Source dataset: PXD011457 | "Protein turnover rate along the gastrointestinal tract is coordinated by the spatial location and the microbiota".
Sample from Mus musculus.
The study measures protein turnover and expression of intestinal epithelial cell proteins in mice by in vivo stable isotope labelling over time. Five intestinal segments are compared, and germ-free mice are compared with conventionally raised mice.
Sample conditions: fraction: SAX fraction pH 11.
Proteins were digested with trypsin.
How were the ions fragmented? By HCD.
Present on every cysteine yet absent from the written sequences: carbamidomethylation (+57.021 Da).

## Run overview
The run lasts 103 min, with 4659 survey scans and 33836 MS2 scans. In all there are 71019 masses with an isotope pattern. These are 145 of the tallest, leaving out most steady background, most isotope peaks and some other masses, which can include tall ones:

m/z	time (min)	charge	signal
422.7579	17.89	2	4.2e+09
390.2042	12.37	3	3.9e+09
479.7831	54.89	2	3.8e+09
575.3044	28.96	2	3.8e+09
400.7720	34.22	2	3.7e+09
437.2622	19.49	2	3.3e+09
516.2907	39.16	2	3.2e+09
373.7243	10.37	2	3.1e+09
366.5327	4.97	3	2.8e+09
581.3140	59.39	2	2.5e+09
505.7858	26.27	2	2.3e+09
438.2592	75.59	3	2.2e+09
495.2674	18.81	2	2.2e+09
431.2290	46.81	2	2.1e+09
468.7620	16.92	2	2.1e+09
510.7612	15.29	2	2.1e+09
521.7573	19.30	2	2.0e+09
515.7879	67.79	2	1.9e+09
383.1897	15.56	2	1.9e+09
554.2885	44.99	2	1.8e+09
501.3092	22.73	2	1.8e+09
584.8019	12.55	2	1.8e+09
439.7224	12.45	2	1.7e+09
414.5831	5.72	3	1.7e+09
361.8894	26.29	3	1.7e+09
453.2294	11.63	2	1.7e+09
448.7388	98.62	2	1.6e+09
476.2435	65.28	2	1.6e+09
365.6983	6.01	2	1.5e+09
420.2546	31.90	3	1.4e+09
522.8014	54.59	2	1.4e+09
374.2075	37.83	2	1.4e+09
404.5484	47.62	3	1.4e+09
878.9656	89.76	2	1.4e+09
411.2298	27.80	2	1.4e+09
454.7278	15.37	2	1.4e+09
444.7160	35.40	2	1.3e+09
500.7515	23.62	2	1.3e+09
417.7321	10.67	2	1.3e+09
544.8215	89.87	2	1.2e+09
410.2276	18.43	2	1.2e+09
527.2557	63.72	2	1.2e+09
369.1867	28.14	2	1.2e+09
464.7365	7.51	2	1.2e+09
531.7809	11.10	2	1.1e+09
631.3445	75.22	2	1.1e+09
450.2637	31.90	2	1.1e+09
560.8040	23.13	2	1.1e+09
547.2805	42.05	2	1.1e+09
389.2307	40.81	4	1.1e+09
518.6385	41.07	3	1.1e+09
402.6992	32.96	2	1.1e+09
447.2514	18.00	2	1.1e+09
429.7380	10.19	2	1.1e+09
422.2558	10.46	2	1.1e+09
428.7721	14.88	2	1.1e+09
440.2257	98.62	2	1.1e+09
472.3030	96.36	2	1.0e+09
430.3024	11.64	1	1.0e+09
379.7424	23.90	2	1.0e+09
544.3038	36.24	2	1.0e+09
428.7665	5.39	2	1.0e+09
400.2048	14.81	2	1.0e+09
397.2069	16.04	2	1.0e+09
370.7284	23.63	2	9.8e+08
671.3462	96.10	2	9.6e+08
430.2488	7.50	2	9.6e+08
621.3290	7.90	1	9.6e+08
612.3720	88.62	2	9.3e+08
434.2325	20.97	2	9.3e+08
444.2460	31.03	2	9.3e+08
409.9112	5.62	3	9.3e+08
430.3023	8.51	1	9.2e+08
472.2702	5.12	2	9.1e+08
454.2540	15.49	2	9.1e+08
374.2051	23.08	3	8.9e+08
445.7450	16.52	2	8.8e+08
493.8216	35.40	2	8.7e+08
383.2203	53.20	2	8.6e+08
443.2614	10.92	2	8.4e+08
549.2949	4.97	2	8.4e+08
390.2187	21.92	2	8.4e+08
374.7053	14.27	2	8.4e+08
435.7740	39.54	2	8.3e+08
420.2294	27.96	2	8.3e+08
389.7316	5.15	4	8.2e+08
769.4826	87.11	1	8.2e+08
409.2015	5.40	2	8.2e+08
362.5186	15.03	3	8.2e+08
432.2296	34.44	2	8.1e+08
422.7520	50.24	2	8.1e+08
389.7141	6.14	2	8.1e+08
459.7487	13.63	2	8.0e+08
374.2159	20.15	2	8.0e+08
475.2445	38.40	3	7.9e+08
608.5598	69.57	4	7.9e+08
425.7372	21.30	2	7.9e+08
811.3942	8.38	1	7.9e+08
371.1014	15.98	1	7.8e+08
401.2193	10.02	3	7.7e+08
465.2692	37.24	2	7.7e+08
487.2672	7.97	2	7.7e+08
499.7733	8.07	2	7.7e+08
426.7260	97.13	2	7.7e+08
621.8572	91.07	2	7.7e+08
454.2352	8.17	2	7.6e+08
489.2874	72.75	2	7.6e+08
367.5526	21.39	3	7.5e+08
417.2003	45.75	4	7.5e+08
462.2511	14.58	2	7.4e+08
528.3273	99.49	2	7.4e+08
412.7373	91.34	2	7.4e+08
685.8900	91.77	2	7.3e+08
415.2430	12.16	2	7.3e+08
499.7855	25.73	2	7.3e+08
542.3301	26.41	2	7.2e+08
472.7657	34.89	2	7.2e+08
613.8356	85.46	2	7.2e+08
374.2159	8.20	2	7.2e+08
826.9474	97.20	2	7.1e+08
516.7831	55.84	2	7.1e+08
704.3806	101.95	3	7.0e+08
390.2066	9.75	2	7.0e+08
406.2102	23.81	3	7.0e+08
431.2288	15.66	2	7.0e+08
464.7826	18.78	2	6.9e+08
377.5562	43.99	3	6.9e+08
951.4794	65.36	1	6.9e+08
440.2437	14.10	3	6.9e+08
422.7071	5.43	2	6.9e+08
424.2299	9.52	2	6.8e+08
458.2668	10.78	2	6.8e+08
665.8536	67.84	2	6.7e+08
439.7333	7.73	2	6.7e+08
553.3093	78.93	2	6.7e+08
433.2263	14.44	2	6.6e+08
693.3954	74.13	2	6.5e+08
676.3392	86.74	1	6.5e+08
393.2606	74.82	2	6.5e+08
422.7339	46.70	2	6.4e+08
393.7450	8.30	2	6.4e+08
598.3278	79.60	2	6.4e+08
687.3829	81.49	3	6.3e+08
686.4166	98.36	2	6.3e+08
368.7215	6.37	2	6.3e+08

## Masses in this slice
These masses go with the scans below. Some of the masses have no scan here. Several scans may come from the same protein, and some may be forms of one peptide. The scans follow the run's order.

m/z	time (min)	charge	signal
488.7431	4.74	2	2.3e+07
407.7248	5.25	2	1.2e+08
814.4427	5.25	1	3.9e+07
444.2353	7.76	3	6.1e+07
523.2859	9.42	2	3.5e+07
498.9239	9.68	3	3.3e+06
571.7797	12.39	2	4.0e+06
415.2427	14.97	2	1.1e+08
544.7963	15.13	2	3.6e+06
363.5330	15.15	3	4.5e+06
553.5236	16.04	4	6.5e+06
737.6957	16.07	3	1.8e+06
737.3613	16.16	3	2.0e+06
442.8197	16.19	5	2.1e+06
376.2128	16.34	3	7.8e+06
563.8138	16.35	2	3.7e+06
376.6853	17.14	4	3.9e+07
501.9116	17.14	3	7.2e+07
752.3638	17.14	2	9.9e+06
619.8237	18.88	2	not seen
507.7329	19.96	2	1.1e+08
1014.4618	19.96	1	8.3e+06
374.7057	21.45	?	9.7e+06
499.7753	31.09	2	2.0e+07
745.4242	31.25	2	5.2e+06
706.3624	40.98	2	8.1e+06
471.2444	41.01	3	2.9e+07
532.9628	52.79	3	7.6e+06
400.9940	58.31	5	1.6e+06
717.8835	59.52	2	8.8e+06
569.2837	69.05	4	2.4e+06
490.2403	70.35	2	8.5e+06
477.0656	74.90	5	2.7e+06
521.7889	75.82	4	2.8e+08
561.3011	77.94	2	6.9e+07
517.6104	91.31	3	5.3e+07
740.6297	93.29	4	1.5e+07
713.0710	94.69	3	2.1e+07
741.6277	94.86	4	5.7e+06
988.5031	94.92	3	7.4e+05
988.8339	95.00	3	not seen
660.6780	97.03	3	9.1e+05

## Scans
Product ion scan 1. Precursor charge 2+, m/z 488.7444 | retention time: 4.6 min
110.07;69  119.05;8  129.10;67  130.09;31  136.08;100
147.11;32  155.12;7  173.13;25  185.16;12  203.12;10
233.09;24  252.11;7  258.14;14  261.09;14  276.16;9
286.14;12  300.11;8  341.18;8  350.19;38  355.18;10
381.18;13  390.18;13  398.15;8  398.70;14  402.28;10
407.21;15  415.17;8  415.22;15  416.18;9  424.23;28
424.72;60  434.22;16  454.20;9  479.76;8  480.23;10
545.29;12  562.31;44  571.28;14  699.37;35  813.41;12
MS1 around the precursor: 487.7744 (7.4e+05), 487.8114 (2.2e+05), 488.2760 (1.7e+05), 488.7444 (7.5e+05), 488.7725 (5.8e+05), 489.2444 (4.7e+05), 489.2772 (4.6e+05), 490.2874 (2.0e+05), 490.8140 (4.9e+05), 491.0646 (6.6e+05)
Best hit: YNHCRVK (prob. 99%)
Source protein: UTP--glucose-1-phosphate uridylyltransferase (Ugp2, Q91ZJ5)
Peak assignments:
m/z 110.07: Imm-H
m/z 129.10: y1-H2O
m/z 130.09: y1-NH3
m/z 136.08: Imm-Y
m/z 147.11: y1
m/z 252.11: int NH
m/z 261.09: b2-NH3
m/z 350.19: y5(2+)
m/z 398.15: b3-NH3
m/z 398.70: y6-NH3(2+)
m/z 402.28: y3
m/z 407.21: y6(2+)
m/z 415.17: b3
m/z 454.20: int HCR
m/z 480.23: p-NH3(2+)
m/z 545.29: y4-NH3
m/z 562.31: y4
m/z 699.37: y5
m/z 813.41: y6

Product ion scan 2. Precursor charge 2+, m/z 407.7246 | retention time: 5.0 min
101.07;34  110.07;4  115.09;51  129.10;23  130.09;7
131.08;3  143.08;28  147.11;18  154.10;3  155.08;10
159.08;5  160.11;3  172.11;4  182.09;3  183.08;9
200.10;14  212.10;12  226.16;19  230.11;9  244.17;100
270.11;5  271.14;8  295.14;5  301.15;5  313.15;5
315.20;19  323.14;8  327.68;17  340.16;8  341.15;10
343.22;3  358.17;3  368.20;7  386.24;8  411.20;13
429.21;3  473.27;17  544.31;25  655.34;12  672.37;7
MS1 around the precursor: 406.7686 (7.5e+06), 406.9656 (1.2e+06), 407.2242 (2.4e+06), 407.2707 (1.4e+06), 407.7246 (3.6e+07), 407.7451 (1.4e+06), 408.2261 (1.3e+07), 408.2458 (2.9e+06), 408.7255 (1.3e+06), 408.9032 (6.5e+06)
Best hit: KDGGPNVK (prob. 90%)
Source protein: SWI/SNF complex subunit SMARCC2 (Smarcc2, Q6PDG5)
Peak assignments:
m/z 129.10: y1-H2O
m/z 130.09: y1-NH3
m/z 147.11: y1
m/z 301.15: b3
m/z 340.16: b4-H2O
m/z 341.15: b4-NH3
m/z 358.17: b4

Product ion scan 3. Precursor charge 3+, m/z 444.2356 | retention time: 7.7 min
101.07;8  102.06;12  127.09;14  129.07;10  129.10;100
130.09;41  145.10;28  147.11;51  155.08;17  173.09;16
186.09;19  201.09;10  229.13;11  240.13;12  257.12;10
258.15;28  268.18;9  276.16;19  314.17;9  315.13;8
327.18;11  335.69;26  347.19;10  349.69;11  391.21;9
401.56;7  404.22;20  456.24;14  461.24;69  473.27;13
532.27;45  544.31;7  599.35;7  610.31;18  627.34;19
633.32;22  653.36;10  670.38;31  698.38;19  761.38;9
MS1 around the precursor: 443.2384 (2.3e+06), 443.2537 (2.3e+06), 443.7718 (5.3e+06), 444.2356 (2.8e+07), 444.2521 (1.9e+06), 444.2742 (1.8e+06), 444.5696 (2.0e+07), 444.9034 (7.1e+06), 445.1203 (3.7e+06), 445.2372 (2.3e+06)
Best hit: KRMGPGATAGGAEK (prob. 99%)
Source protein: Ras-related protein Rab-1A (Rab1a, P62821)
Peak assignments:
m/z 101.07: int GA-CO
m/z 102.06: Imm-E
m/z 127.09: int GP-CO
m/z 129.07: int GA
m/z 129.10: y1-H2O
m/z 130.09: y1-NH3
m/z 145.10: int AT-CO
m/z 147.11: y1
m/z 155.08: int GP
m/z 173.09: int AT
m/z 186.09: int AGG
m/z 201.09: int AE
m/z 257.12: int AGGA
m/z 258.15: y2-H2O
m/z 268.18: b2-NH3
m/z 276.16: y2
m/z 314.17: b6(2+)
m/z 315.13: int GGAE
m/z 347.19: y3
m/z 349.69: b7(2+)
m/z 391.21: b8-H2O(2+)
m/z 404.22: y4
m/z 456.24: b4-NH3
m/z 461.24: y5
m/z 473.27: b4
m/z 532.27: y6
m/z 599.35: a6
m/z 610.31: b6-NH3
m/z 627.34: b6
m/z 633.32: y7
m/z 670.38: a7
m/z 698.38: b7
m/z 761.38: y9

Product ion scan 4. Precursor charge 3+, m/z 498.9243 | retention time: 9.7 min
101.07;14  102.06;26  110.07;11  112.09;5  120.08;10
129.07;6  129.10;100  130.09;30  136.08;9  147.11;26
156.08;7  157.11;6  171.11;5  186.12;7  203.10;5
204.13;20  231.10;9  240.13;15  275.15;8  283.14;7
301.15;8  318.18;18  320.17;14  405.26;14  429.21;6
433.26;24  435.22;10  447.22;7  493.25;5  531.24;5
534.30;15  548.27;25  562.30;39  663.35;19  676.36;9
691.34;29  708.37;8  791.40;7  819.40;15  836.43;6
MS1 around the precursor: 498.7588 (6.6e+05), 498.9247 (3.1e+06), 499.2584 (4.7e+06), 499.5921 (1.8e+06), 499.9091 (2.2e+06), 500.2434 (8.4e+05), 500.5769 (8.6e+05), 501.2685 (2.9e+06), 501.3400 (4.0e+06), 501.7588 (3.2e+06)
Best hit: RYLEEQKTENGK (prob. 99%)
Source protein: Thyroid hormone receptor-associated protein 3 (Thrap3, Q569Z6)
Peak assignments:
m/z 101.07: Imm-Q
m/z 102.06: Imm-E
m/z 112.09: Imm-R-NH3
m/z 129.10: y1-H2O
m/z 130.09: y1-NH3
m/z 136.08: Imm-Y
m/z 147.11: y1
m/z 186.12: y2-H2O
m/z 203.10: int TE-CO
m/z 204.13: y2
m/z 231.10: int TE
m/z 301.15: y3-NH3
m/z 318.18: y3
m/z 320.17: b2
m/z 405.26: a3
m/z 429.21: y4-H2O
m/z 433.26: b3
m/z 447.22: y4
m/z 493.25: p-NH3(3+)
m/z 531.24: y5-NH3
m/z 534.30: a4
m/z 548.27: y5
m/z 562.30: b4
m/z 663.35: a5
m/z 676.36: y6
m/z 691.34: b5
m/z 791.40: a6
m/z 819.40: b6

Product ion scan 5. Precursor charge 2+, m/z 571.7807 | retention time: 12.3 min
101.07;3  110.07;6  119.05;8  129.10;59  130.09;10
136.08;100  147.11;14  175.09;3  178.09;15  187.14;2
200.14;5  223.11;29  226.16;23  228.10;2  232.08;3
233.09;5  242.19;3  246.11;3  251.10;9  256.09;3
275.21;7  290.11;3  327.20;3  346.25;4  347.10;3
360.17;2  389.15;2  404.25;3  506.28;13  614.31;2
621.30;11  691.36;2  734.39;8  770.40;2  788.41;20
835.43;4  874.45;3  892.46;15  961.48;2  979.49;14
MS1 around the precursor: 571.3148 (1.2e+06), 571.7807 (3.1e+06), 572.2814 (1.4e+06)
Best hit: YSGTLDCAKK (prob. 99%)
Source protein: Mitochondrial carnitine/acylcarnitine carrier protein (Slc25a20, Q9Z2Z6)
Peak assignments:
m/z 129.10: y1-H2O
m/z 130.09: y1-NH3
m/z 136.08: Imm-Y
m/z 147.11: y1
m/z 200.14: int AK
m/z 223.11: a2
m/z 228.10: int SGT-H2O
m/z 232.08: int CA
m/z 233.09: b2-H2O
m/z 246.11: int SGT
m/z 251.10: b2
m/z 275.21: y2
m/z 290.11: b3-H2O
m/z 346.25: y3
m/z 347.10: int DCA
m/z 360.17: int CAK
m/z 389.15: int LDC
m/z 506.28: y4
m/z 621.30: y5
m/z 734.39: y6
m/z 835.43: y7
m/z 874.45: y8-H2O
m/z 892.46: y8
m/z 961.48: y9-H2O
m/z 979.49: y9

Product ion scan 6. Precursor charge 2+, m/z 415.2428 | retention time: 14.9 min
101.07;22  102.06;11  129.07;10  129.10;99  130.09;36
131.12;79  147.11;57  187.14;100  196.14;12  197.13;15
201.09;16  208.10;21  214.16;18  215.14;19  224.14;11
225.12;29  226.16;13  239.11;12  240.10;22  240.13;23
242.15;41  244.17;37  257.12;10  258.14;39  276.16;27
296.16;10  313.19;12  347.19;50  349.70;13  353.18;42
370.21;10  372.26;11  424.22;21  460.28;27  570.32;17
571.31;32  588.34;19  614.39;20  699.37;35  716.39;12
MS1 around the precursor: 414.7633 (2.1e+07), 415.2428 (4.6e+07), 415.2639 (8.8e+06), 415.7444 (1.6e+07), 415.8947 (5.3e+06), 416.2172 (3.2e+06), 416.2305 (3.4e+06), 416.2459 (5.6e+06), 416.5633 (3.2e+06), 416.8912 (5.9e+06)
Best hit: LQQLAEK (prob. 99%)
Source protein: UDP-N-acetylhexosamine pyrophosphorylase (Uap1, Q91YN5) (or a close relative)
Peak assignments:
m/z 101.07: Imm-Q
m/z 102.06: Imm-E
m/z 129.10: y1-H2O
m/z 130.09: y1-NH3
m/z 147.11: y1
m/z 201.09: int AE
m/z 214.16: a2
m/z 224.14: b2-H2O
m/z 225.12: b2-NH3
m/z 242.15: b2
m/z 257.12: int QQ
m/z 258.14: y2-H2O
m/z 276.16: y2
m/z 313.19: int QLA
m/z 347.19: y3
m/z 349.70: y6-H2O(2+)
m/z 353.18: b3-NH3
m/z 370.21: b3
m/z 460.28: y4
m/z 570.32: y5-H2O
m/z 571.31: y5-NH3
m/z 588.34: y5
m/z 699.37: y6-NH3
m/z 716.39: y6

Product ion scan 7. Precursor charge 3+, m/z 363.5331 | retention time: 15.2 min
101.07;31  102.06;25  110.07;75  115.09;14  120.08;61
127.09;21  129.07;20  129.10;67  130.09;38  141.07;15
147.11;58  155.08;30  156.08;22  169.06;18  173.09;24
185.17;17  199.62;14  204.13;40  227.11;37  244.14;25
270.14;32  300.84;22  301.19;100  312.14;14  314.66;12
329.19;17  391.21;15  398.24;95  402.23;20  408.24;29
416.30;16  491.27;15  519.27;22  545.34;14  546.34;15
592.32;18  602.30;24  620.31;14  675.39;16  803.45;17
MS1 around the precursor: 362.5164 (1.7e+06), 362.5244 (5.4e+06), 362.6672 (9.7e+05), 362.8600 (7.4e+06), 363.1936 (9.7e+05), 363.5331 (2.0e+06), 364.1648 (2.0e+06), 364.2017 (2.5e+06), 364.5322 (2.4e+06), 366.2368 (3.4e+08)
Best hit: SRFQTAPPGK (prob. 99%)
Source protein: Mitochondrial carnitine/acylcarnitine carrier protein (Slc25a20, Q9Z2Z6)
Peak assignments:
m/z 101.07: Imm-Q
m/z 120.08: Imm-F
m/z 127.09: int PG-CO
m/z 129.10: y1-H2O
m/z 130.09: y1-NH3
m/z 147.11: y1
m/z 155.08: int PG
m/z 173.09: int TA
m/z 199.62: y4(2+)
m/z 204.13: y2
m/z 227.11: b2-NH3
m/z 244.14: b2
m/z 270.14: int TAP
m/z 301.19: y3
m/z 391.21: b3
m/z 398.24: y4
m/z 491.27: a4
m/z 519.27: b4
m/z 592.32: a5
m/z 602.30: b5-H2O
m/z 620.31: b5

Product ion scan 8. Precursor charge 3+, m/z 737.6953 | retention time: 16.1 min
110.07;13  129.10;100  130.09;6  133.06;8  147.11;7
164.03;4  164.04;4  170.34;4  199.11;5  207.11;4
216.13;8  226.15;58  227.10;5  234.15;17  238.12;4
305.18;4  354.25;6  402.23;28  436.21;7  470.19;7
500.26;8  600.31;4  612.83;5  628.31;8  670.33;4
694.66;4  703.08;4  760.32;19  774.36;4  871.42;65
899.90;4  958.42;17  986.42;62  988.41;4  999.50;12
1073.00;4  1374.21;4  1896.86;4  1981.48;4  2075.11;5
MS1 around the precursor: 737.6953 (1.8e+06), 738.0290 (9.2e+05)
Best hit: DQDSRSAPEPKKPEENPASK via the M+1 peak (prob. 90%)
Source protein: Eukaryotic translation initiation factor 4B (Eif4b, Q8BGD9)
Peak assignments:
m/z 129.10: y1-H2O
m/z 130.09: y1-NH3
m/z 147.11: y1
m/z 199.11: int PE-CO
m/z 216.13: y2-H2O
m/z 226.15: int PK
m/z 227.10: int PE
m/z 234.15: y2
m/z 305.18: y3
m/z 354.25: int PKK
m/z 402.23: y4
m/z 436.21: y8(2+)
m/z 470.19: int PEEN
m/z 500.26: y9(2+)
m/z 612.83: y11(2+)
m/z 670.33: b12(2+)
m/z 760.32: b7
m/z 774.36: y7
m/z 871.42: y8
m/z 958.42: a9
m/z 986.42: b9
m/z 999.50: y9

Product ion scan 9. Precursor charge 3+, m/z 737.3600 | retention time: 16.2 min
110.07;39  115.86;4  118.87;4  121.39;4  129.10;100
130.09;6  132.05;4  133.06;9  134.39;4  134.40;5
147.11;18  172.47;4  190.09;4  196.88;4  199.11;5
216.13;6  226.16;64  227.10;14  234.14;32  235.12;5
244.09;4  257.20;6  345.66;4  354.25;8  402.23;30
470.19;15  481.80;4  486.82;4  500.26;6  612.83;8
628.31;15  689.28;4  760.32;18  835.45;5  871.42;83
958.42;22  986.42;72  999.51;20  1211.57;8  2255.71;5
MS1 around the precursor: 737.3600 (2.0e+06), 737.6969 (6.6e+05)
Best hit: DQDSRSAPEPKKPEENPASK (prob. 90%)
Source protein: Eukaryotic translation initiation factor 4B (Eif4b, Q8BGD9)
Peak assignments:
m/z 129.10: y1-H2O
m/z 130.09: y1-NH3
m/z 147.11: y1
m/z 199.11: int PE-CO
m/z 216.13: y2-H2O
m/z 226.16: int PK
m/z 227.10: int PE
m/z 234.14: y2
m/z 244.09: b2
m/z 257.20: int KK
m/z 354.25: int PKK
m/z 402.23: y4
m/z 470.19: int PEEN
m/z 500.26: y9(2+)
m/z 612.83: y11(2+)
m/z 689.28: b6
m/z 760.32: b7
m/z 871.42: y8
m/z 958.42: a9
m/z 986.42: b9
m/z 999.51: y9
m/z 1211.57: b11

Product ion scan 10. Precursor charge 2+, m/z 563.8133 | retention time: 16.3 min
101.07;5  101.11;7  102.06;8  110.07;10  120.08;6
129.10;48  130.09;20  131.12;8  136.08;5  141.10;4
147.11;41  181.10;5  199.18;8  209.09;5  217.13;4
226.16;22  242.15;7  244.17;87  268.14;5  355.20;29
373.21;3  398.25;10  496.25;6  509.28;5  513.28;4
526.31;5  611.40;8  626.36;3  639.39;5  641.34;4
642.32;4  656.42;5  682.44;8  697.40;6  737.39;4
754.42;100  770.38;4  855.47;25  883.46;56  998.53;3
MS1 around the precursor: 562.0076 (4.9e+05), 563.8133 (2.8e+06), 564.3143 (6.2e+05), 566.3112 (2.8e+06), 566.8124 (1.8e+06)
Best hit: LQRQLDEPK (prob. 99%)
Source protein: Eukaryotic translation initiation factor 4B (Eif4b, Q8BGD9)
Peak assignments:
m/z 101.07: Imm-Q
m/z 101.11: Imm-K
m/z 102.06: Imm-E
m/z 129.10: y1-H2O
m/z 130.09: y1-NH3
m/z 147.11: y1
m/z 226.16: y2-H2O
m/z 242.15: b2
m/z 244.17: y2
m/z 355.20: y3-H2O
m/z 373.21: y3
m/z 398.25: b3
m/z 509.28: b4-NH3
m/z 513.28: int RQLD
m/z 526.31: b4
m/z 611.40: a5
m/z 639.39: b5
m/z 737.39: b6-NH3
m/z 754.42: b6
m/z 855.47: a7
m/z 883.46: b7

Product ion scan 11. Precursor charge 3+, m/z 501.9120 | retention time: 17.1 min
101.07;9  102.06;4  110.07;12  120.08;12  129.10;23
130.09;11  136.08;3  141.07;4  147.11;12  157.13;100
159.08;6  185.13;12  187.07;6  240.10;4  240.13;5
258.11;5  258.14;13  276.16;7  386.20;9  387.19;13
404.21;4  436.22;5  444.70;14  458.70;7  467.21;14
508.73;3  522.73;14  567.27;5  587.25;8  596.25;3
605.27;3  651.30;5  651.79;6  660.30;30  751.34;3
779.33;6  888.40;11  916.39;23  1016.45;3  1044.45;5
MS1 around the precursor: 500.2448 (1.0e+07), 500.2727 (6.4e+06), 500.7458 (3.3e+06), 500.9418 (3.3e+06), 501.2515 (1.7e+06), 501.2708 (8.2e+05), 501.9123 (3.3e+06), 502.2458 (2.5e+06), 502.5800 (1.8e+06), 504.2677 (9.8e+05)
Best hit: AIGEFDRSSHQEK (prob. 99%)
Source protein: UDP-N-acetylhexosamine pyrophosphorylase (Uap1, Q91YN5)
Peak assignments:
m/z 101.07: Imm-Q
m/z 102.06: Imm-E
m/z 110.07: Imm-H
m/z 120.08: Imm-F
m/z 129.10: y1-H2O
m/z 130.09: y1-NH3
m/z 147.11: y1
m/z 157.13: a2
m/z 159.08: int GE-CO
m/z 185.13: b2
m/z 187.07: int GE
m/z 240.10: int QE-H2O
m/z 258.11: int QE
m/z 258.14: y2-H2O
m/z 276.16: y2
m/z 386.20: y3-H2O
m/z 387.19: y3-NH3
m/z 404.21: y3
m/z 436.22: y7(2+)
m/z 567.27: y9(2+)
m/z 651.30: y11-H2O(2+)
m/z 651.79: y11-NH3(2+)
m/z 660.30: y11(2+)

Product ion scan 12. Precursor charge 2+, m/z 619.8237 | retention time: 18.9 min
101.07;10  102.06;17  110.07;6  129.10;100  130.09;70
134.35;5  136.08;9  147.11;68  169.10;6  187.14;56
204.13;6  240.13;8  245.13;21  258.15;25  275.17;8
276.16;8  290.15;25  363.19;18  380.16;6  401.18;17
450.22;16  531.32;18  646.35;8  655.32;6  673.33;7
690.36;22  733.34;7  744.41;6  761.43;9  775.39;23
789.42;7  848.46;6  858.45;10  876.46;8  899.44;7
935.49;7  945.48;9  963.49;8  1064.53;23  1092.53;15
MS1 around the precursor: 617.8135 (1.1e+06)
Best hit: QERLYVSSEK (prob. 99%)
Source protein: GTPase-activating protein and VPS9 domain-containing protein 1 (Gapvd1, Q6PAR5)
Peak assignments:
m/z 101.07: a1
m/z 102.06: Imm-E
m/z 129.10: y1-H2O
m/z 130.09: y1-NH3
m/z 136.08: Imm-Y
m/z 147.11: y1
m/z 258.15: y2-H2O
m/z 276.16: y2
m/z 363.19: y3
m/z 450.22: y4
m/z 673.33: b5-NH3
m/z 690.36: b5
m/z 761.43: a6
m/z 789.42: b6
m/z 848.46: a7
m/z 858.45: b7-H2O
m/z 876.46: b7
m/z 935.49: a8
m/z 945.48: b8-H2O
m/z 963.49: b8
m/z 1064.53: a9
m/z 1092.53: b9

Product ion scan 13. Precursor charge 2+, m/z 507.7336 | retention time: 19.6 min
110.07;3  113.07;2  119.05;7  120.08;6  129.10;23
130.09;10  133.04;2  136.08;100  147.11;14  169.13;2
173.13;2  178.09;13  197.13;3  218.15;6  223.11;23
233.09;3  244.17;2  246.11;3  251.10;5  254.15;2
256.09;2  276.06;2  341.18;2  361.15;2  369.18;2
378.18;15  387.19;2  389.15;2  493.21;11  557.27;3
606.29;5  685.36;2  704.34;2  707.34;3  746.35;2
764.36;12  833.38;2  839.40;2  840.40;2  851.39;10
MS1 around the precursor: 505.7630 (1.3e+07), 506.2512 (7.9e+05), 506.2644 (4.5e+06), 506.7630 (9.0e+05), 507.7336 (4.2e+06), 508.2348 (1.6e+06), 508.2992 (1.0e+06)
Compared with scan 5, this peptide measures about 128.09 Da lighter. The peaks in common include that scan's b2 and y1. Moved by the same mass: that scan's y3 to 218.15 (y2 here), y4 to 378.18 (y3 here), y5 to 493.21 (y4 here), y6 to 606.29 (y5 here), y7 to 707.34 (y6 here).
Best hit: YSGTLDCAK (prob. 99%)
Source protein: Mitochondrial carnitine/acylcarnitine carrier protein (Slc25a20, Q9Z2Z6)
Peak assignments:
m/z 129.10: y1-H2O
m/z 130.09: y1-NH3
m/z 133.04: Imm-C(cam)
m/z 136.08: Imm-Y
m/z 147.11: y1
m/z 218.15: y2
m/z 223.11: a2
m/z 233.09: b2-H2O
m/z 246.11: int SGT
m/z 251.10: b2
m/z 276.06: int DC
m/z 361.15: y3-NH3
m/z 378.18: y3
m/z 387.19: int GTLD
m/z 389.15: int LDC
m/z 493.21: y4
m/z 606.29: y5
m/z 707.34: y6
m/z 746.35: y7-H2O
m/z 764.36: y7
m/z 833.38: y8-H2O
m/z 851.39: y8

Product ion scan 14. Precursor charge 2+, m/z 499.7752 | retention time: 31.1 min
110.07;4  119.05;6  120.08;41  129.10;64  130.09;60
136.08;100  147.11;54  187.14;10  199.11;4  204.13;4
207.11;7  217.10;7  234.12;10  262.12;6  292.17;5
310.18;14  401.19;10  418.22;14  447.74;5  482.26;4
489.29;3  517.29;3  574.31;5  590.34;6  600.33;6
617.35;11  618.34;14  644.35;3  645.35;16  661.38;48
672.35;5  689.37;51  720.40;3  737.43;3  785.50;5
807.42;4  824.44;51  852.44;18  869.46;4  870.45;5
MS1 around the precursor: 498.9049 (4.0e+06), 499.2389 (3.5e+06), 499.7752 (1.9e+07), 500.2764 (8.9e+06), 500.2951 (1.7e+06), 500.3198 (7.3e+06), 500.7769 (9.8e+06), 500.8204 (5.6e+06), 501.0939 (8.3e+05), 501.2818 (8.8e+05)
Best hit: NFRVTAYK (prob. 99%)
Source protein: Thyroid hormone receptor-associated protein 3 (Thrap3, Q569Z6)
Peak assignments:
m/z 120.08: Imm-F
m/z 129.10: y1-H2O
m/z 130.09: y1-NH3
m/z 136.08: Imm-Y
m/z 147.11: y1
m/z 234.12: a2
m/z 262.12: b2
m/z 292.17: y2-H2O
m/z 310.18: y2
m/z 401.19: b3-NH3
m/z 418.22: b3
m/z 482.26: y4
m/z 489.29: a4
m/z 517.29: b4
m/z 590.34: a5
m/z 600.33: b5-H2O
m/z 618.34: b5
m/z 661.38: a6
m/z 672.35: b6-NH3
m/z 689.37: b6
m/z 720.40: y6-NH3
m/z 737.43: y6
m/z 824.44: a7
m/z 852.44: b7

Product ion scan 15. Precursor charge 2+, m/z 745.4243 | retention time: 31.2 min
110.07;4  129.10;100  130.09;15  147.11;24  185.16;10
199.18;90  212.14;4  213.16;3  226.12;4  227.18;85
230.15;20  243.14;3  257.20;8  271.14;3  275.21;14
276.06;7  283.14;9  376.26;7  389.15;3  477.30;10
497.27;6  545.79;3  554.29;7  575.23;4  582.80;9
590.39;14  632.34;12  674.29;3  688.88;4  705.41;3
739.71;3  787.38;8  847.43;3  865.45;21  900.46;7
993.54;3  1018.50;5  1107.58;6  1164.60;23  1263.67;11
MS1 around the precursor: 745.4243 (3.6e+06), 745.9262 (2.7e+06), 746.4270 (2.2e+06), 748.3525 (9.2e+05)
Best hit: LLVGNKCDLTTKK (prob. 99%)
Source protein: Ras-related protein Rab-1A (Rab1a, P62821)
Peak assignments:
m/z 129.10: y1-H2O
m/z 130.09: y1-NH3
m/z 147.11: y1
m/z 185.16: int LV-CO
m/z 199.18: a2
m/z 212.14: int TK-H2O
m/z 213.16: int LV
m/z 227.18: b2
m/z 230.15: int TK
m/z 243.14: int NK
m/z 257.20: y2-H2O
m/z 271.14: int VGN
m/z 275.21: y2
m/z 276.06: int CD
m/z 376.26: y3
m/z 389.15: int CDL
m/z 477.30: y4
m/z 497.27: y8(2+)
m/z 554.29: y9(2+)
m/z 582.80: y10(2+)
m/z 590.39: y5
m/z 632.34: y11(2+)
m/z 688.88: y12(2+)
m/z 705.41: y6
m/z 847.43: y7-H2O
m/z 865.45: y7
m/z 900.46: b8
m/z 993.54: y8
m/z 1107.58: y9
m/z 1164.60: y10
m/z 1263.67: y11

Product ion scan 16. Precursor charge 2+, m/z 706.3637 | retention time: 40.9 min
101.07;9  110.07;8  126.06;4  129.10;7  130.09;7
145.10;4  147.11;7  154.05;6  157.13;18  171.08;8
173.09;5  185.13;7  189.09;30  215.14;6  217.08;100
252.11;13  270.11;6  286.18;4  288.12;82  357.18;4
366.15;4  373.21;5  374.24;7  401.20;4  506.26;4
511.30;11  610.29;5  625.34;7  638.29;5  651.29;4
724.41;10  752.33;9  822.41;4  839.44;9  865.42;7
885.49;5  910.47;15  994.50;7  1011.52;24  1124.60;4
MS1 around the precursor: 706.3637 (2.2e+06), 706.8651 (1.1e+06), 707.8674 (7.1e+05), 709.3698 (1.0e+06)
Best hit: SEAITADVNHNLK (prob. 99%)
Source protein: UDP-N-acetylhexosamine pyrophosphorylase (Uap1, Q91YN5)
Peak assignments:
m/z 110.07: Imm-H
m/z 129.10: y1-H2O
m/z 130.09: y1-NH3
m/z 145.10: int TA-CO
m/z 147.11: y1
m/z 157.13: int AI-CO
m/z 173.09: int TA
m/z 185.13: int AI
m/z 189.09: a2
m/z 215.14: int IT
m/z 217.08: b2
m/z 252.11: int NH
m/z 270.11: b3-H2O
m/z 286.18: int AIT
m/z 288.12: b3
m/z 366.15: int NHN
m/z 373.21: a4
m/z 374.24: y3
m/z 401.20: b4
m/z 506.26: y9(2+)
m/z 511.30: y4
m/z 625.34: y5
m/z 724.41: y6
m/z 822.41: y7-NH3
m/z 839.44: y7
m/z 910.47: y8
m/z 994.50: y9-NH3
m/z 1011.52: y9
m/z 1124.60: y10

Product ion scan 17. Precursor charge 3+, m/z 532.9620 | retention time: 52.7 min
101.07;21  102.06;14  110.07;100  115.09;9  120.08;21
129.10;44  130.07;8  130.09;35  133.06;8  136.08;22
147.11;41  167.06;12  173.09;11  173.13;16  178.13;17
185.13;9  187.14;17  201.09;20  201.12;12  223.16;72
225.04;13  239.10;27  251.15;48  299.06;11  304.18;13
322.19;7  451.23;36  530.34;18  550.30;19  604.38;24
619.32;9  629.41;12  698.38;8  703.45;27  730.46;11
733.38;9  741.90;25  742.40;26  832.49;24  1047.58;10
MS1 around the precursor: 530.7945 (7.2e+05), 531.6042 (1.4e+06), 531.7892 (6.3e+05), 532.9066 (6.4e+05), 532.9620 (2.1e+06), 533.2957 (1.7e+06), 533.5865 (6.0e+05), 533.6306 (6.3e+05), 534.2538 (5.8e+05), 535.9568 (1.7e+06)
Best hit: HIAEVSQEVTRSLK (prob. 99%)
Source protein: Syntaxin-binding protein 1 (Stxbp1, O08599)
Peak assignments:
m/z 101.07: Imm-Q
m/z 102.06: Imm-E
m/z 110.07: Imm-H
m/z 129.10: y1-H2O
m/z 130.09: y1-NH3
m/z 147.11: y1
m/z 173.09: int AE-CO
m/z 173.13: int VT-CO
m/z 185.13: int IA
m/z 201.09: int AE
m/z 201.12: int VT
m/z 223.16: a2
m/z 251.15: b2
m/z 304.18: b3-H2O
m/z 322.19: b3
m/z 451.23: b4
m/z 550.30: b5
m/z 604.38: y5
m/z 619.32: b6-H2O
m/z 703.45: y6
m/z 832.49: y7
m/z 1047.58: y9

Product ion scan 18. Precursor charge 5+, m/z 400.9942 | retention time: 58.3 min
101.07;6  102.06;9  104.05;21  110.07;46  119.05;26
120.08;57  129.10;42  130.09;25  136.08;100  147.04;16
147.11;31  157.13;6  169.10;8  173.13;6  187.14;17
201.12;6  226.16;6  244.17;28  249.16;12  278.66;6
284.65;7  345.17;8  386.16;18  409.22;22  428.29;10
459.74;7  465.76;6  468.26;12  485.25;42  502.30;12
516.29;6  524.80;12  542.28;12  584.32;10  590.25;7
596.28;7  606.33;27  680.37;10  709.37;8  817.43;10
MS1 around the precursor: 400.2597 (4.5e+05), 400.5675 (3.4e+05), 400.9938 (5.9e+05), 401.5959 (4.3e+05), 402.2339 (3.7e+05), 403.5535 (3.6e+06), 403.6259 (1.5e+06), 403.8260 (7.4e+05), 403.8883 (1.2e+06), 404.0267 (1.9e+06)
Best hit: EHHFGSSGMTLHERFTK (prob. 90%)
Source protein: Thyroid hormone receptor-associated protein 3 (Thrap3, Q569Z6)
Peak assignments:
m/z 102.06: a1
m/z 104.05: Imm-M
m/z 110.07: Imm-H
m/z 120.08: Imm-F
m/z 129.10: y1-H2O
m/z 130.09: y1-NH3
m/z 147.11: y1
m/z 386.16: b3-H2O
m/z 409.22: y6(2+)
m/z 465.76: y7(2+)
m/z 516.29: y8(2+)
m/z 590.25: b5-H2O
m/z 680.37: y5
m/z 817.43: y6

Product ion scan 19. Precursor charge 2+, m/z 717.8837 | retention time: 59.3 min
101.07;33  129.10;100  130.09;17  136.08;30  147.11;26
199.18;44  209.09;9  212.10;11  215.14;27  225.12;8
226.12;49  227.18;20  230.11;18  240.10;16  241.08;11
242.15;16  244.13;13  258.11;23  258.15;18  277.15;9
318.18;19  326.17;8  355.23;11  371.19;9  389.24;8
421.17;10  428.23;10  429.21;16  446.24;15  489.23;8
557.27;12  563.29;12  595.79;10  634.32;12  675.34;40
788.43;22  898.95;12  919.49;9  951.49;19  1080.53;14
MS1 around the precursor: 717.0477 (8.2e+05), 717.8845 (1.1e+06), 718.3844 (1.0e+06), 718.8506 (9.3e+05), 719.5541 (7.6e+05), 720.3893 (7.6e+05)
Best hit: ILQEYITQQGNK (prob. 99%)
Source protein: AP-1 complex subunit mu-2 (Ap1m2, Q9WVP1)
Peak assignments:
m/z 101.07: Imm-Q
m/z 129.10: y1-H2O
m/z 130.09: y1-NH3
m/z 136.08: Imm-Y
m/z 147.11: y1
m/z 199.18: a2
m/z 212.10: int TQ-H2O
m/z 215.14: int IT
m/z 227.18: b2
m/z 230.11: int TQ
m/z 240.10: int QE-H2O
m/z 242.15: int LQ
m/z 244.13: y2-NH3
m/z 258.11: int QE
m/z 277.15: int YI
m/z 318.18: y3
m/z 355.23: b3
m/z 371.19: int LQE
m/z 421.17: int QEY
m/z 428.23: y4-H2O
m/z 429.21: y4-NH3
m/z 446.24: y4
m/z 557.27: y5-NH3
m/z 595.79: y10-H2O(2+)
m/z 675.34: y6
m/z 788.43: y7
m/z 951.49: y8
m/z 1080.53: y9

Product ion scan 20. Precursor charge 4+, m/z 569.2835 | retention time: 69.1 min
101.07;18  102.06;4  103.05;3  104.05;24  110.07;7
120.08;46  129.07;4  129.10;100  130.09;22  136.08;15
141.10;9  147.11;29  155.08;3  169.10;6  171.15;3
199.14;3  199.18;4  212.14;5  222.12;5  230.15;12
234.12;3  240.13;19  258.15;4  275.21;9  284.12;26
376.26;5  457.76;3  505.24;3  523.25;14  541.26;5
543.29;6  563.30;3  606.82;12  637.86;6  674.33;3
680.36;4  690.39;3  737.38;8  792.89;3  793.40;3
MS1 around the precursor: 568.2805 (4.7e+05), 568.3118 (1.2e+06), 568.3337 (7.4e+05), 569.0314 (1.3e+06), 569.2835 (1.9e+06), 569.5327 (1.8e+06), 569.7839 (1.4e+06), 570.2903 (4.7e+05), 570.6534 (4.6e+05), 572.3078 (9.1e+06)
Best hit: EKPADMQNFGLRTDMYTKK via the M+1 peak (prob. 90%)
Source protein: SWI/SNF complex subunit SMARCC2 (Smarcc2, Q6PDG5)
Peak assignments:
m/z 101.07: Imm-Q
m/z 102.06: a1
m/z 104.05: Imm-M
m/z 120.08: Imm-F
m/z 129.10: y1-H2O
m/z 130.09: y1-NH3
m/z 136.08: Imm-Y
m/z 147.11: y1
m/z 169.10: b3-H2O(2+)
m/z 230.15: a2
m/z 240.13: b2-H2O
m/z 258.15: b2
m/z 275.21: y2
m/z 284.12: int PAD
m/z 376.26: y3
m/z 523.25: b5-H2O
m/z 541.26: b5
m/z 606.82: y10(2+)
m/z 680.36: y11(2+)
m/z 737.38: y12(2+)
m/z 792.89: y13-NH3(2+)
m/z 793.40: y13-NH3(2+) 13C

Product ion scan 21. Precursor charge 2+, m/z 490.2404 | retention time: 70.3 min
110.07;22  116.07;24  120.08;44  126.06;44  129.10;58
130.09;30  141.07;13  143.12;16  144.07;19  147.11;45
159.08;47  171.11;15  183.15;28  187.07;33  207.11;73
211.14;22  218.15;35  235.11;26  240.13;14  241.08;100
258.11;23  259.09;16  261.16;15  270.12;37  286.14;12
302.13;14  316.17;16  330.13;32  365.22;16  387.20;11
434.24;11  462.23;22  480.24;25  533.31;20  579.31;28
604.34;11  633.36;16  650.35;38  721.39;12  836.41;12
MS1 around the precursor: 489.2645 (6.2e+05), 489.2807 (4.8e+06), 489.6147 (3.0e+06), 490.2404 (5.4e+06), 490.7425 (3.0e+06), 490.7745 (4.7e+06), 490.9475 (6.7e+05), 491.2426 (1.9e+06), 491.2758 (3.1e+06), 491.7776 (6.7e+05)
Best hit: EEAAPPTPAP (prob. 65%)
Source protein: Protein LYRIC (Mtdh, Q80WJ7), if the peptide is right
Peak assignments:
m/z 116.07: y1
m/z 240.13: int AAP
m/z 241.08: b2-H2O
m/z 259.09: b2
m/z 302.13: a3
m/z 330.13: b3
m/z 579.31: y6
m/z 650.35: y7
m/z 721.39: y8

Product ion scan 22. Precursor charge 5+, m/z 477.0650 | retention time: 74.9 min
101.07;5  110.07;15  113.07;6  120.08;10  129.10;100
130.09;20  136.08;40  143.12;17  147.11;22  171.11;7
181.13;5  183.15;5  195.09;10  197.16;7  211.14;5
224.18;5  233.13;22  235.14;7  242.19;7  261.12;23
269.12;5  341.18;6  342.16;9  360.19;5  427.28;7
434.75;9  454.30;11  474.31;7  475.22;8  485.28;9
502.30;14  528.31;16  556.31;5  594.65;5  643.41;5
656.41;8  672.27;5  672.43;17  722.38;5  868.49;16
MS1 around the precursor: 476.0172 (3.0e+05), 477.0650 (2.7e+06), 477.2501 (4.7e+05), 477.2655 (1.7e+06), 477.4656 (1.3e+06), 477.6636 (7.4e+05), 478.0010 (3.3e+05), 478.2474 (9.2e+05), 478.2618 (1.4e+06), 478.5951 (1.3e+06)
Best hit: KIPYVDSQGHFIKPDKPNGIK (prob. 90%)
Source protein: a variant or close relative of UDP-N-acetylhexosamine pyrophosphorylase (Uap1, Q91YN5)
Peak assignments:
m/z 101.07: Imm-Q
m/z 110.07: Imm-H
m/z 120.08: Imm-F
m/z 129.10: y1-H2O
m/z 130.09: y1-NH3
m/z 136.08: Imm-Y
m/z 147.11: y1
m/z 224.18: b2-H2O
m/z 242.19: b2
m/z 269.12: int PNG
m/z 341.18: int KPD
m/z 342.16: int GHF
m/z 360.19: int PYV
m/z 434.75: y8(2+)
m/z 474.31: a4
m/z 475.22: int PYVD
m/z 485.28: b4-NH3
m/z 502.30: b4
m/z 528.31: y5
m/z 656.41: y6
m/z 868.49: y8

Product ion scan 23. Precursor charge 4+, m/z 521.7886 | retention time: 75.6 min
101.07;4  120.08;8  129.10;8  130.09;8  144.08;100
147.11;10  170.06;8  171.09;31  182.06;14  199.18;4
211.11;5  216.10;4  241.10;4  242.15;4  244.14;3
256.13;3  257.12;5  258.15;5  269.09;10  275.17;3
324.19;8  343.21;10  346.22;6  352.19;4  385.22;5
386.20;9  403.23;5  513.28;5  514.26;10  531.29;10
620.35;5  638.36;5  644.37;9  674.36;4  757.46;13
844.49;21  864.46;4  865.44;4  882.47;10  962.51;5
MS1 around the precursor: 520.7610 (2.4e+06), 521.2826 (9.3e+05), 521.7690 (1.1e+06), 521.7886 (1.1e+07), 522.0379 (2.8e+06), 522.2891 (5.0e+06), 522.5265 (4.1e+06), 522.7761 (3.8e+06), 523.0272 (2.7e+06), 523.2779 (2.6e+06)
Best hit: SRVPPTVTNAVSWRSEGIK (prob. 90%)
Source protein: AP-1 complex subunit mu-2 (Ap1m2, Q9WVP1)
Peak assignments:
m/z 129.10: y1-H2O
m/z 130.09: y1-NH3
m/z 147.11: y1
m/z 244.14: b2
m/z 258.15: y5-H2O(2+)
m/z 343.21: b3
m/z 531.29: y9(2+)
m/z 620.35: b6-H2O
m/z 638.36: b6
m/z 674.36: y12(2+)
m/z 962.51: y8

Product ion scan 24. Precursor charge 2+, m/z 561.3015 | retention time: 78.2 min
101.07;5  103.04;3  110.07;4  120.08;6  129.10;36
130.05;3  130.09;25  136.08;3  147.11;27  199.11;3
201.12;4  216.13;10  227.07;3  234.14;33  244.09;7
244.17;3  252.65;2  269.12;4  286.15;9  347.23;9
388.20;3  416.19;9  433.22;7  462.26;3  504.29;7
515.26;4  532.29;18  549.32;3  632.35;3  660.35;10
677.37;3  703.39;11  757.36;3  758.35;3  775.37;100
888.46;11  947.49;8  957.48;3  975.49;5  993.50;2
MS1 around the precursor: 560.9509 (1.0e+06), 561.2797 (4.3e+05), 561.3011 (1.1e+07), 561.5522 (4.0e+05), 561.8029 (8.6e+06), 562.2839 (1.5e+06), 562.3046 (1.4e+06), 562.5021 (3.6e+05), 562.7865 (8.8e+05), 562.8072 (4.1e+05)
Best hit: (+42.01)-SRFVQDLSK (prob. 99%)
Source protein: UTP--glucose-1-phosphate uridylyltransferase (Ugp2, Q91ZJ5)
Peak assignments:
m/z 101.07: Imm-Q
m/z 120.08: Imm-F
m/z 129.10: y1-H2O
m/z 130.05: b1
m/z 130.09: y1-NH3
m/z 147.11: y1
m/z 201.12: int LS
m/z 216.13: y2-H2O
m/z 234.14: y2
m/z 244.09: int QD
m/z 269.12: b2-NH3
m/z 286.15: b2
m/z 347.23: y3
m/z 416.19: b3-NH3
m/z 433.22: b3
m/z 462.26: y4
m/z 504.29: a4
m/z 515.26: b4-NH3
m/z 532.29: b4
m/z 632.35: a5
m/z 660.35: b5
m/z 757.36: b6-H2O
m/z 758.35: b6-NH3
m/z 775.37: b6
m/z 888.46: b7
m/z 947.49: a8
m/z 957.48: b8-H2O
m/z 975.49: b8

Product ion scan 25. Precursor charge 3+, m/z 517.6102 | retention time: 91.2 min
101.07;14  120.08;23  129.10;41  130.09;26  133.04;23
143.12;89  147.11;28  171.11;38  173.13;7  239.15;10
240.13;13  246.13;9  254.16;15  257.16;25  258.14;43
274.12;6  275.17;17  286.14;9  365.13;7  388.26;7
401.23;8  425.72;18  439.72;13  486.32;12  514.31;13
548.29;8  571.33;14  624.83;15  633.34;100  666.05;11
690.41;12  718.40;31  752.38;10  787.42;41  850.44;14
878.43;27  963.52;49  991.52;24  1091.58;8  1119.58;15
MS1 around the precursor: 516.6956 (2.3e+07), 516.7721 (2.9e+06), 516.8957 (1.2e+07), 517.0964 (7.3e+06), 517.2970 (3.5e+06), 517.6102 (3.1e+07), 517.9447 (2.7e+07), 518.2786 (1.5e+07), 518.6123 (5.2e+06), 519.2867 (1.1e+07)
Best hit: VADPRFIGFCIQK (prob. 99%)
Source protein: UDP-N-acetylhexosamine pyrophosphorylase (Uap1, Q91YN5)
Peak assignments:
m/z 101.07: Imm-Q
m/z 120.08: Imm-F
m/z 129.10: y1-H2O
m/z 130.09: y1-NH3
m/z 133.04: Imm-C(cam)
m/z 143.12: a2
m/z 147.11: y1
m/z 171.11: b2
m/z 246.13: int CI-CO
m/z 254.16: int PR
m/z 257.16: y2-H2O
m/z 258.14: a3
m/z 274.12: int CI
m/z 275.17: y2
m/z 286.14: b3
m/z 365.13: int GFC
m/z 388.26: y3
m/z 401.23: int PRF
m/z 514.31: int PRFI
m/z 548.29: y4
m/z 571.33: int PRFIG
m/z 624.83: y10-NH3(2+)
m/z 633.34: y10(2+)
m/z 718.40: int PRFIGF
m/z 752.38: y6

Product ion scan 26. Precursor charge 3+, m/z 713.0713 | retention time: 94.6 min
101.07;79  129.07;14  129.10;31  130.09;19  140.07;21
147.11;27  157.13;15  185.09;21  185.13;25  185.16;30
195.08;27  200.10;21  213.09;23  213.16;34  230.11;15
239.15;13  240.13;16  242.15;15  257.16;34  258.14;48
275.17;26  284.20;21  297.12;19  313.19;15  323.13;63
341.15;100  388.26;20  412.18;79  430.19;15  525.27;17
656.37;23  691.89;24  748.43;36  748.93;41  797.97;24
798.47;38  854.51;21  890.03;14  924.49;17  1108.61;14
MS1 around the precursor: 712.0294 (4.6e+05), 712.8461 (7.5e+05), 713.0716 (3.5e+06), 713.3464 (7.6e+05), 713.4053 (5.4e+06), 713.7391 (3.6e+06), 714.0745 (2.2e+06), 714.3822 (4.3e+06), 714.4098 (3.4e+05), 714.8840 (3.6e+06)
Best hit: ETQALVLAPTRELAQQIQK (prob. 99%)
Source protein: Eukaryotic initiation factor 4A-II (Eif4a2, P10630)
Peak assignments:
m/z 101.07: Imm-Q
m/z 129.10: y1-H2O
m/z 130.09: y1-NH3
m/z 147.11: y1
m/z 157.13: int AL-CO
m/z 185.13: int AL
m/z 185.16: int LV-CO
m/z 200.10: int QA
m/z 213.09: b2-H2O
m/z 213.16: int LV
m/z 230.11: int TQ
m/z 242.15: int QI
m/z 257.16: y2-H2O
m/z 258.14: y2-NH3
m/z 275.17: y2
m/z 284.20: int ALV
m/z 313.19: int QAL
m/z 341.15: b3-H2O
m/z 388.26: y3
m/z 412.18: b4-H2O
m/z 430.19: b4
m/z 525.27: b5-H2O
m/z 656.37: y11(2+)
m/z 691.89: y12(2+)
m/z 748.43: y13(2+)
m/z 748.93: y13(2+) 13C
m/z 797.97: y14(2+)
m/z 798.47: y14(2+) 13C
m/z 854.51: y15(2+)
m/z 890.03: y16(2+)

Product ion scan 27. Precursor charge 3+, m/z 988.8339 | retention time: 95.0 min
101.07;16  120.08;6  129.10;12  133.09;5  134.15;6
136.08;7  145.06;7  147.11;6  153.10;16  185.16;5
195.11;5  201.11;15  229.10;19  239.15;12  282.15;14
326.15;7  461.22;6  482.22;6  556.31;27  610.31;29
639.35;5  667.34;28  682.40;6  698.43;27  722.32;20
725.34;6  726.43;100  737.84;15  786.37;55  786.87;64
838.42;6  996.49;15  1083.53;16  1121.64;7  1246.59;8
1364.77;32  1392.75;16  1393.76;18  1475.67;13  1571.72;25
Best hit: VRLQTQPPSLSGQPPMYSGTLDCFRK via the M+1 peak (prob. 90%)
Source protein: Mitochondrial carnitine/acylcarnitine carrier protein (Slc25a20, Q9Z2Z6)
Peak assignments:
m/z 101.07: Imm-Q
m/z 120.08: b2-NH3(2+)
m/z 129.10: y1-H2O
m/z 136.08: Imm-Y
m/z 145.06: int SG
m/z 147.11: y1
m/z 195.11: int PP
m/z 201.11: int PM-CO
m/z 229.10: int PM
m/z 239.15: b2-NH3
m/z 282.15: int PPS
m/z 326.15: int PPM
m/z 610.31: y4
m/z 698.43: a6
m/z 725.34: y5
m/z 726.43: b6
m/z 737.84: y12(2+)
m/z 786.37: y13(2+)
m/z 786.87: y13(2+) 13C
m/z 838.42: y6
m/z 996.49: y8
m/z 1083.53: y9
m/z 1246.59: y10
m/z 1364.77: a13
m/z 1392.75: b13
m/z 1393.76: b13 13C
m/z 1571.72: y13

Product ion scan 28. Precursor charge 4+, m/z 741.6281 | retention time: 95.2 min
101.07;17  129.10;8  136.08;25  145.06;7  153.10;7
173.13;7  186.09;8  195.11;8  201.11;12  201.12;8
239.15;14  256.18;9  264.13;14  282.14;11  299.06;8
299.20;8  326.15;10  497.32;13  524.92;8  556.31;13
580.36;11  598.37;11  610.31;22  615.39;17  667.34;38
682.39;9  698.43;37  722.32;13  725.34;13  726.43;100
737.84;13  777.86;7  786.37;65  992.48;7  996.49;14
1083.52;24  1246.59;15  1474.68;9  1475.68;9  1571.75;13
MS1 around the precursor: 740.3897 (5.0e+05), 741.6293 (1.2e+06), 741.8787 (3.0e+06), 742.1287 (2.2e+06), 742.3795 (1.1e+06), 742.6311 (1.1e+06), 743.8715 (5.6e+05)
Best hit: VRLQTQPPSLSGQPPMYSGTLDCFRK (prob. 90%)
Source protein: Mitochondrial carnitine/acylcarnitine carrier protein (Slc25a20, Q9Z2Z6)
Peak assignments:
m/z 101.07: Imm-Q
m/z 129.10: y1-H2O
m/z 136.08: Imm-Y
m/z 145.06: int SG
m/z 173.13: int SL-CO
m/z 186.09: int GQ
m/z 195.11: int PP
m/z 201.12: int SL
m/z 239.15: b2-NH3
m/z 256.18: b2
m/z 264.13: int PPS-H2O
m/z 282.14: int PPS
m/z 326.15: int PPM
m/z 497.32: b4
m/z 580.36: b5-H2O
m/z 598.37: b5
m/z 610.31: y4
m/z 698.43: a6
m/z 725.34: y5
m/z 726.43: b6
m/z 737.84: y12(2+)
m/z 777.86: y13-NH3(2+)
m/z 786.37: y13(2+)
m/z 996.49: y8
m/z 1083.52: y9
m/z 1246.59: y10
m/z 1474.68: y12
m/z 1475.68: y12 13C

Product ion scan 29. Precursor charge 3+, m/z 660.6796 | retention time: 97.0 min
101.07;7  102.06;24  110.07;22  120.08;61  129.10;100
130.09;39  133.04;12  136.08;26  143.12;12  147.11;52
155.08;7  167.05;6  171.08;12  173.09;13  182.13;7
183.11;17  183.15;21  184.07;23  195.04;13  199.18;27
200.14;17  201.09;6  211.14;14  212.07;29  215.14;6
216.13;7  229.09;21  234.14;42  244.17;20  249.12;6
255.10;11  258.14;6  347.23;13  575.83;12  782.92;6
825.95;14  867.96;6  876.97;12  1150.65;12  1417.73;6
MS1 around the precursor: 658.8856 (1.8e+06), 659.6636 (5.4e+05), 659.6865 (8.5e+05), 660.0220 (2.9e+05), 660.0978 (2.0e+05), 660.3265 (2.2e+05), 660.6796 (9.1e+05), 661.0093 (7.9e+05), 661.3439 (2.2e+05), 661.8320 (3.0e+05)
Best hit: NNTSENGLTGRLQTFLSK (prob. 90%)
Source protein: General transcription factor 3C polypeptide 1 (Gtf3c1, Q8K284)
Peak assignments:
m/z 101.07: Imm-Q
m/z 102.06: Imm-E
m/z 120.08: Imm-F
m/z 129.10: y1-H2O
m/z 130.09: y1-NH3
m/z 147.11: y1
m/z 212.07: b2-NH3
m/z 215.14: int LT
m/z 216.13: y2-H2O
m/z 229.09: b2
m/z 234.14: y2
m/z 249.12: int TF
m/z 347.23: y3
m/z 575.83: y10(2+)
m/z 825.95: y15(2+)
m/z 1150.65: y10

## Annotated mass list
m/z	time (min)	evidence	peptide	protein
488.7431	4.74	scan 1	YNHCRVK	Ugp2
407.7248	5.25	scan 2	KDGGPNVK	Smarcc2
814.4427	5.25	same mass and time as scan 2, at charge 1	KDGGPNVK	Smarcc2
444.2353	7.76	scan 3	KRMGPGATAGGAEK	Rab1a
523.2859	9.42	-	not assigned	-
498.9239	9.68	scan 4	RYLEEQKTENGK	Thrap3
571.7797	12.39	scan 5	YSGTLDCAKK	Slc25a20
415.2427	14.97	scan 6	LQQLAEK	Uap1 (or a close relative)
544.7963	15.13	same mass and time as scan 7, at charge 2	SRFQTAPPGK	Slc25a20
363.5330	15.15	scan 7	SRFQTAPPGK	Slc25a20
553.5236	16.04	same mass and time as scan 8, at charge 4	DQDSRSAPEPKKPEENPASK via the M+1 peak	Eif4b
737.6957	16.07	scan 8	DQDSRSAPEPKKPEENPASK via the M+1 peak	Eif4b
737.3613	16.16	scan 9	DQDSRSAPEPKKPEENPASK	Eif4b
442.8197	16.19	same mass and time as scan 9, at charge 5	DQDSRSAPEPKKPEENPASK	Eif4b
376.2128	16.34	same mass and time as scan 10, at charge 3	LQRQLDEPK	Eif4b
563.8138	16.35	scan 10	LQRQLDEPK	Eif4b
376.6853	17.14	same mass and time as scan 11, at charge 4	AIGEFDRSSHQEK	Uap1
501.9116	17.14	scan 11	AIGEFDRSSHQEK	Uap1
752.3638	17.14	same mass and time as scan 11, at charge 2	AIGEFDRSSHQEK	Uap1
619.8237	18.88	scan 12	QERLYVSSEK	Gapvd1
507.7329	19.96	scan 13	YSGTLDCAK	Slc25a20
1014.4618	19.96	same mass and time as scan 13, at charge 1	YSGTLDCAK	Slc25a20
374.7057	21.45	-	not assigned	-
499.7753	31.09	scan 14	NFRVTAYK	Thrap3
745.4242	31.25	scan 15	LLVGNKCDLTTKK	Rab1a
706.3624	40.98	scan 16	SEAITADVNHNLK	Uap1
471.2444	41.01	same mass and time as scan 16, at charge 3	SEAITADVNHNLK	Uap1
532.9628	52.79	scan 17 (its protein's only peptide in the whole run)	HIAEVSQEVTRSLK	Stxbp1 (rests on one peptide)
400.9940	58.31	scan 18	EHHFGSSGMTLHERFTK	Thrap3
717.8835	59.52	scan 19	ILQEYITQQGNK	Ap1m2
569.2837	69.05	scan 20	EKPADMQNFGLRTDMYTKK via the M+1 peak	Smarcc2
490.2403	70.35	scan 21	EEAAPPTPAP (uncertain)	Mtdh, if the peptide is right
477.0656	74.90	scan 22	KIPYVDSQGHFIKPDKPNGIK	a variant or close relative of Uap1
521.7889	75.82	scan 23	SRVPPTVTNAVSWRSEGIK	Ap1m2
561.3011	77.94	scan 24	(+42.01)-SRFVQDLSK	Ugp2
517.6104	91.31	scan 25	VADPRFIGFCIQK	Uap1
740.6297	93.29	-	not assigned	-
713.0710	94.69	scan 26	ETQALVLAPTRELAQQIQK	Eif4a2
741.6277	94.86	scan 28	VRLQTQPPSLSGQPPMYSGTLDCFRK	Slc25a20
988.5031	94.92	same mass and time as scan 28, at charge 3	VRLQTQPPSLSGQPPMYSGTLDCFRK	Slc25a20
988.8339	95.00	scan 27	VRLQTQPPSLSGQPPMYSGTLDCFRK via the M+1 peak	Slc25a20
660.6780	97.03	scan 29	NNTSENGLTGRLQTFLSK	Gtf3c1

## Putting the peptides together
- Scans 1 and 24: 2 peptides of UTP--glucose-1-phosphate uridylyltransferase (Ugp2, Q91ZJ5). These scans cover residues 2-10 and 178-184 of its 508 residues.
- Scans 2 and 20: 2 peptides of SWI/SNF complex subunit SMARCC2 (Smarcc2, Q6PDG5). These scans cover residues 6-13 and 567-585 of its 1213 residues.
- Scans 3 and 15: 2 peptides of Ras-related protein Rab-1A (Rab1a, P62821). These scans cover residues 120-132 and 174-187 of its 205 residues.
- Scans 4, 14 and 18: 3 peptides of Thyroid hormone receptor-associated protein 3 (Thrap3, Q569Z6). These scans cover residues 347-358, 517-524 and 637-653 of its 951 residues.
- Scans 5, 7, 13, 27 and 28: 4 peptides of Mitochondrial carnitine/acylcarnitine carrier protein (Slc25a20, Q9Z2Z6). These scans cover residues 36-61, 149-158 and 235-244 of its 301 residues.
- Scans 6, 11, 16, 22 and 25: 5 peptides of UDP-N-acetylhexosamine pyrophosphorylase (Uap1, Q91YN5) or of its close relatives.
- Scans 8, 9 and 10: 2 peptides of Eukaryotic translation initiation factor 4B (Eif4b, Q8BGD9). These scans cover residues 387-395 and 567-586 of its 611 residues.
- Scans 19 and 23: 2 peptides of AP-1 complex subunit mu-2 (Ap1m2, Q9WVP1). These scans cover residues 130-141 and 147-165 of its 423 residues.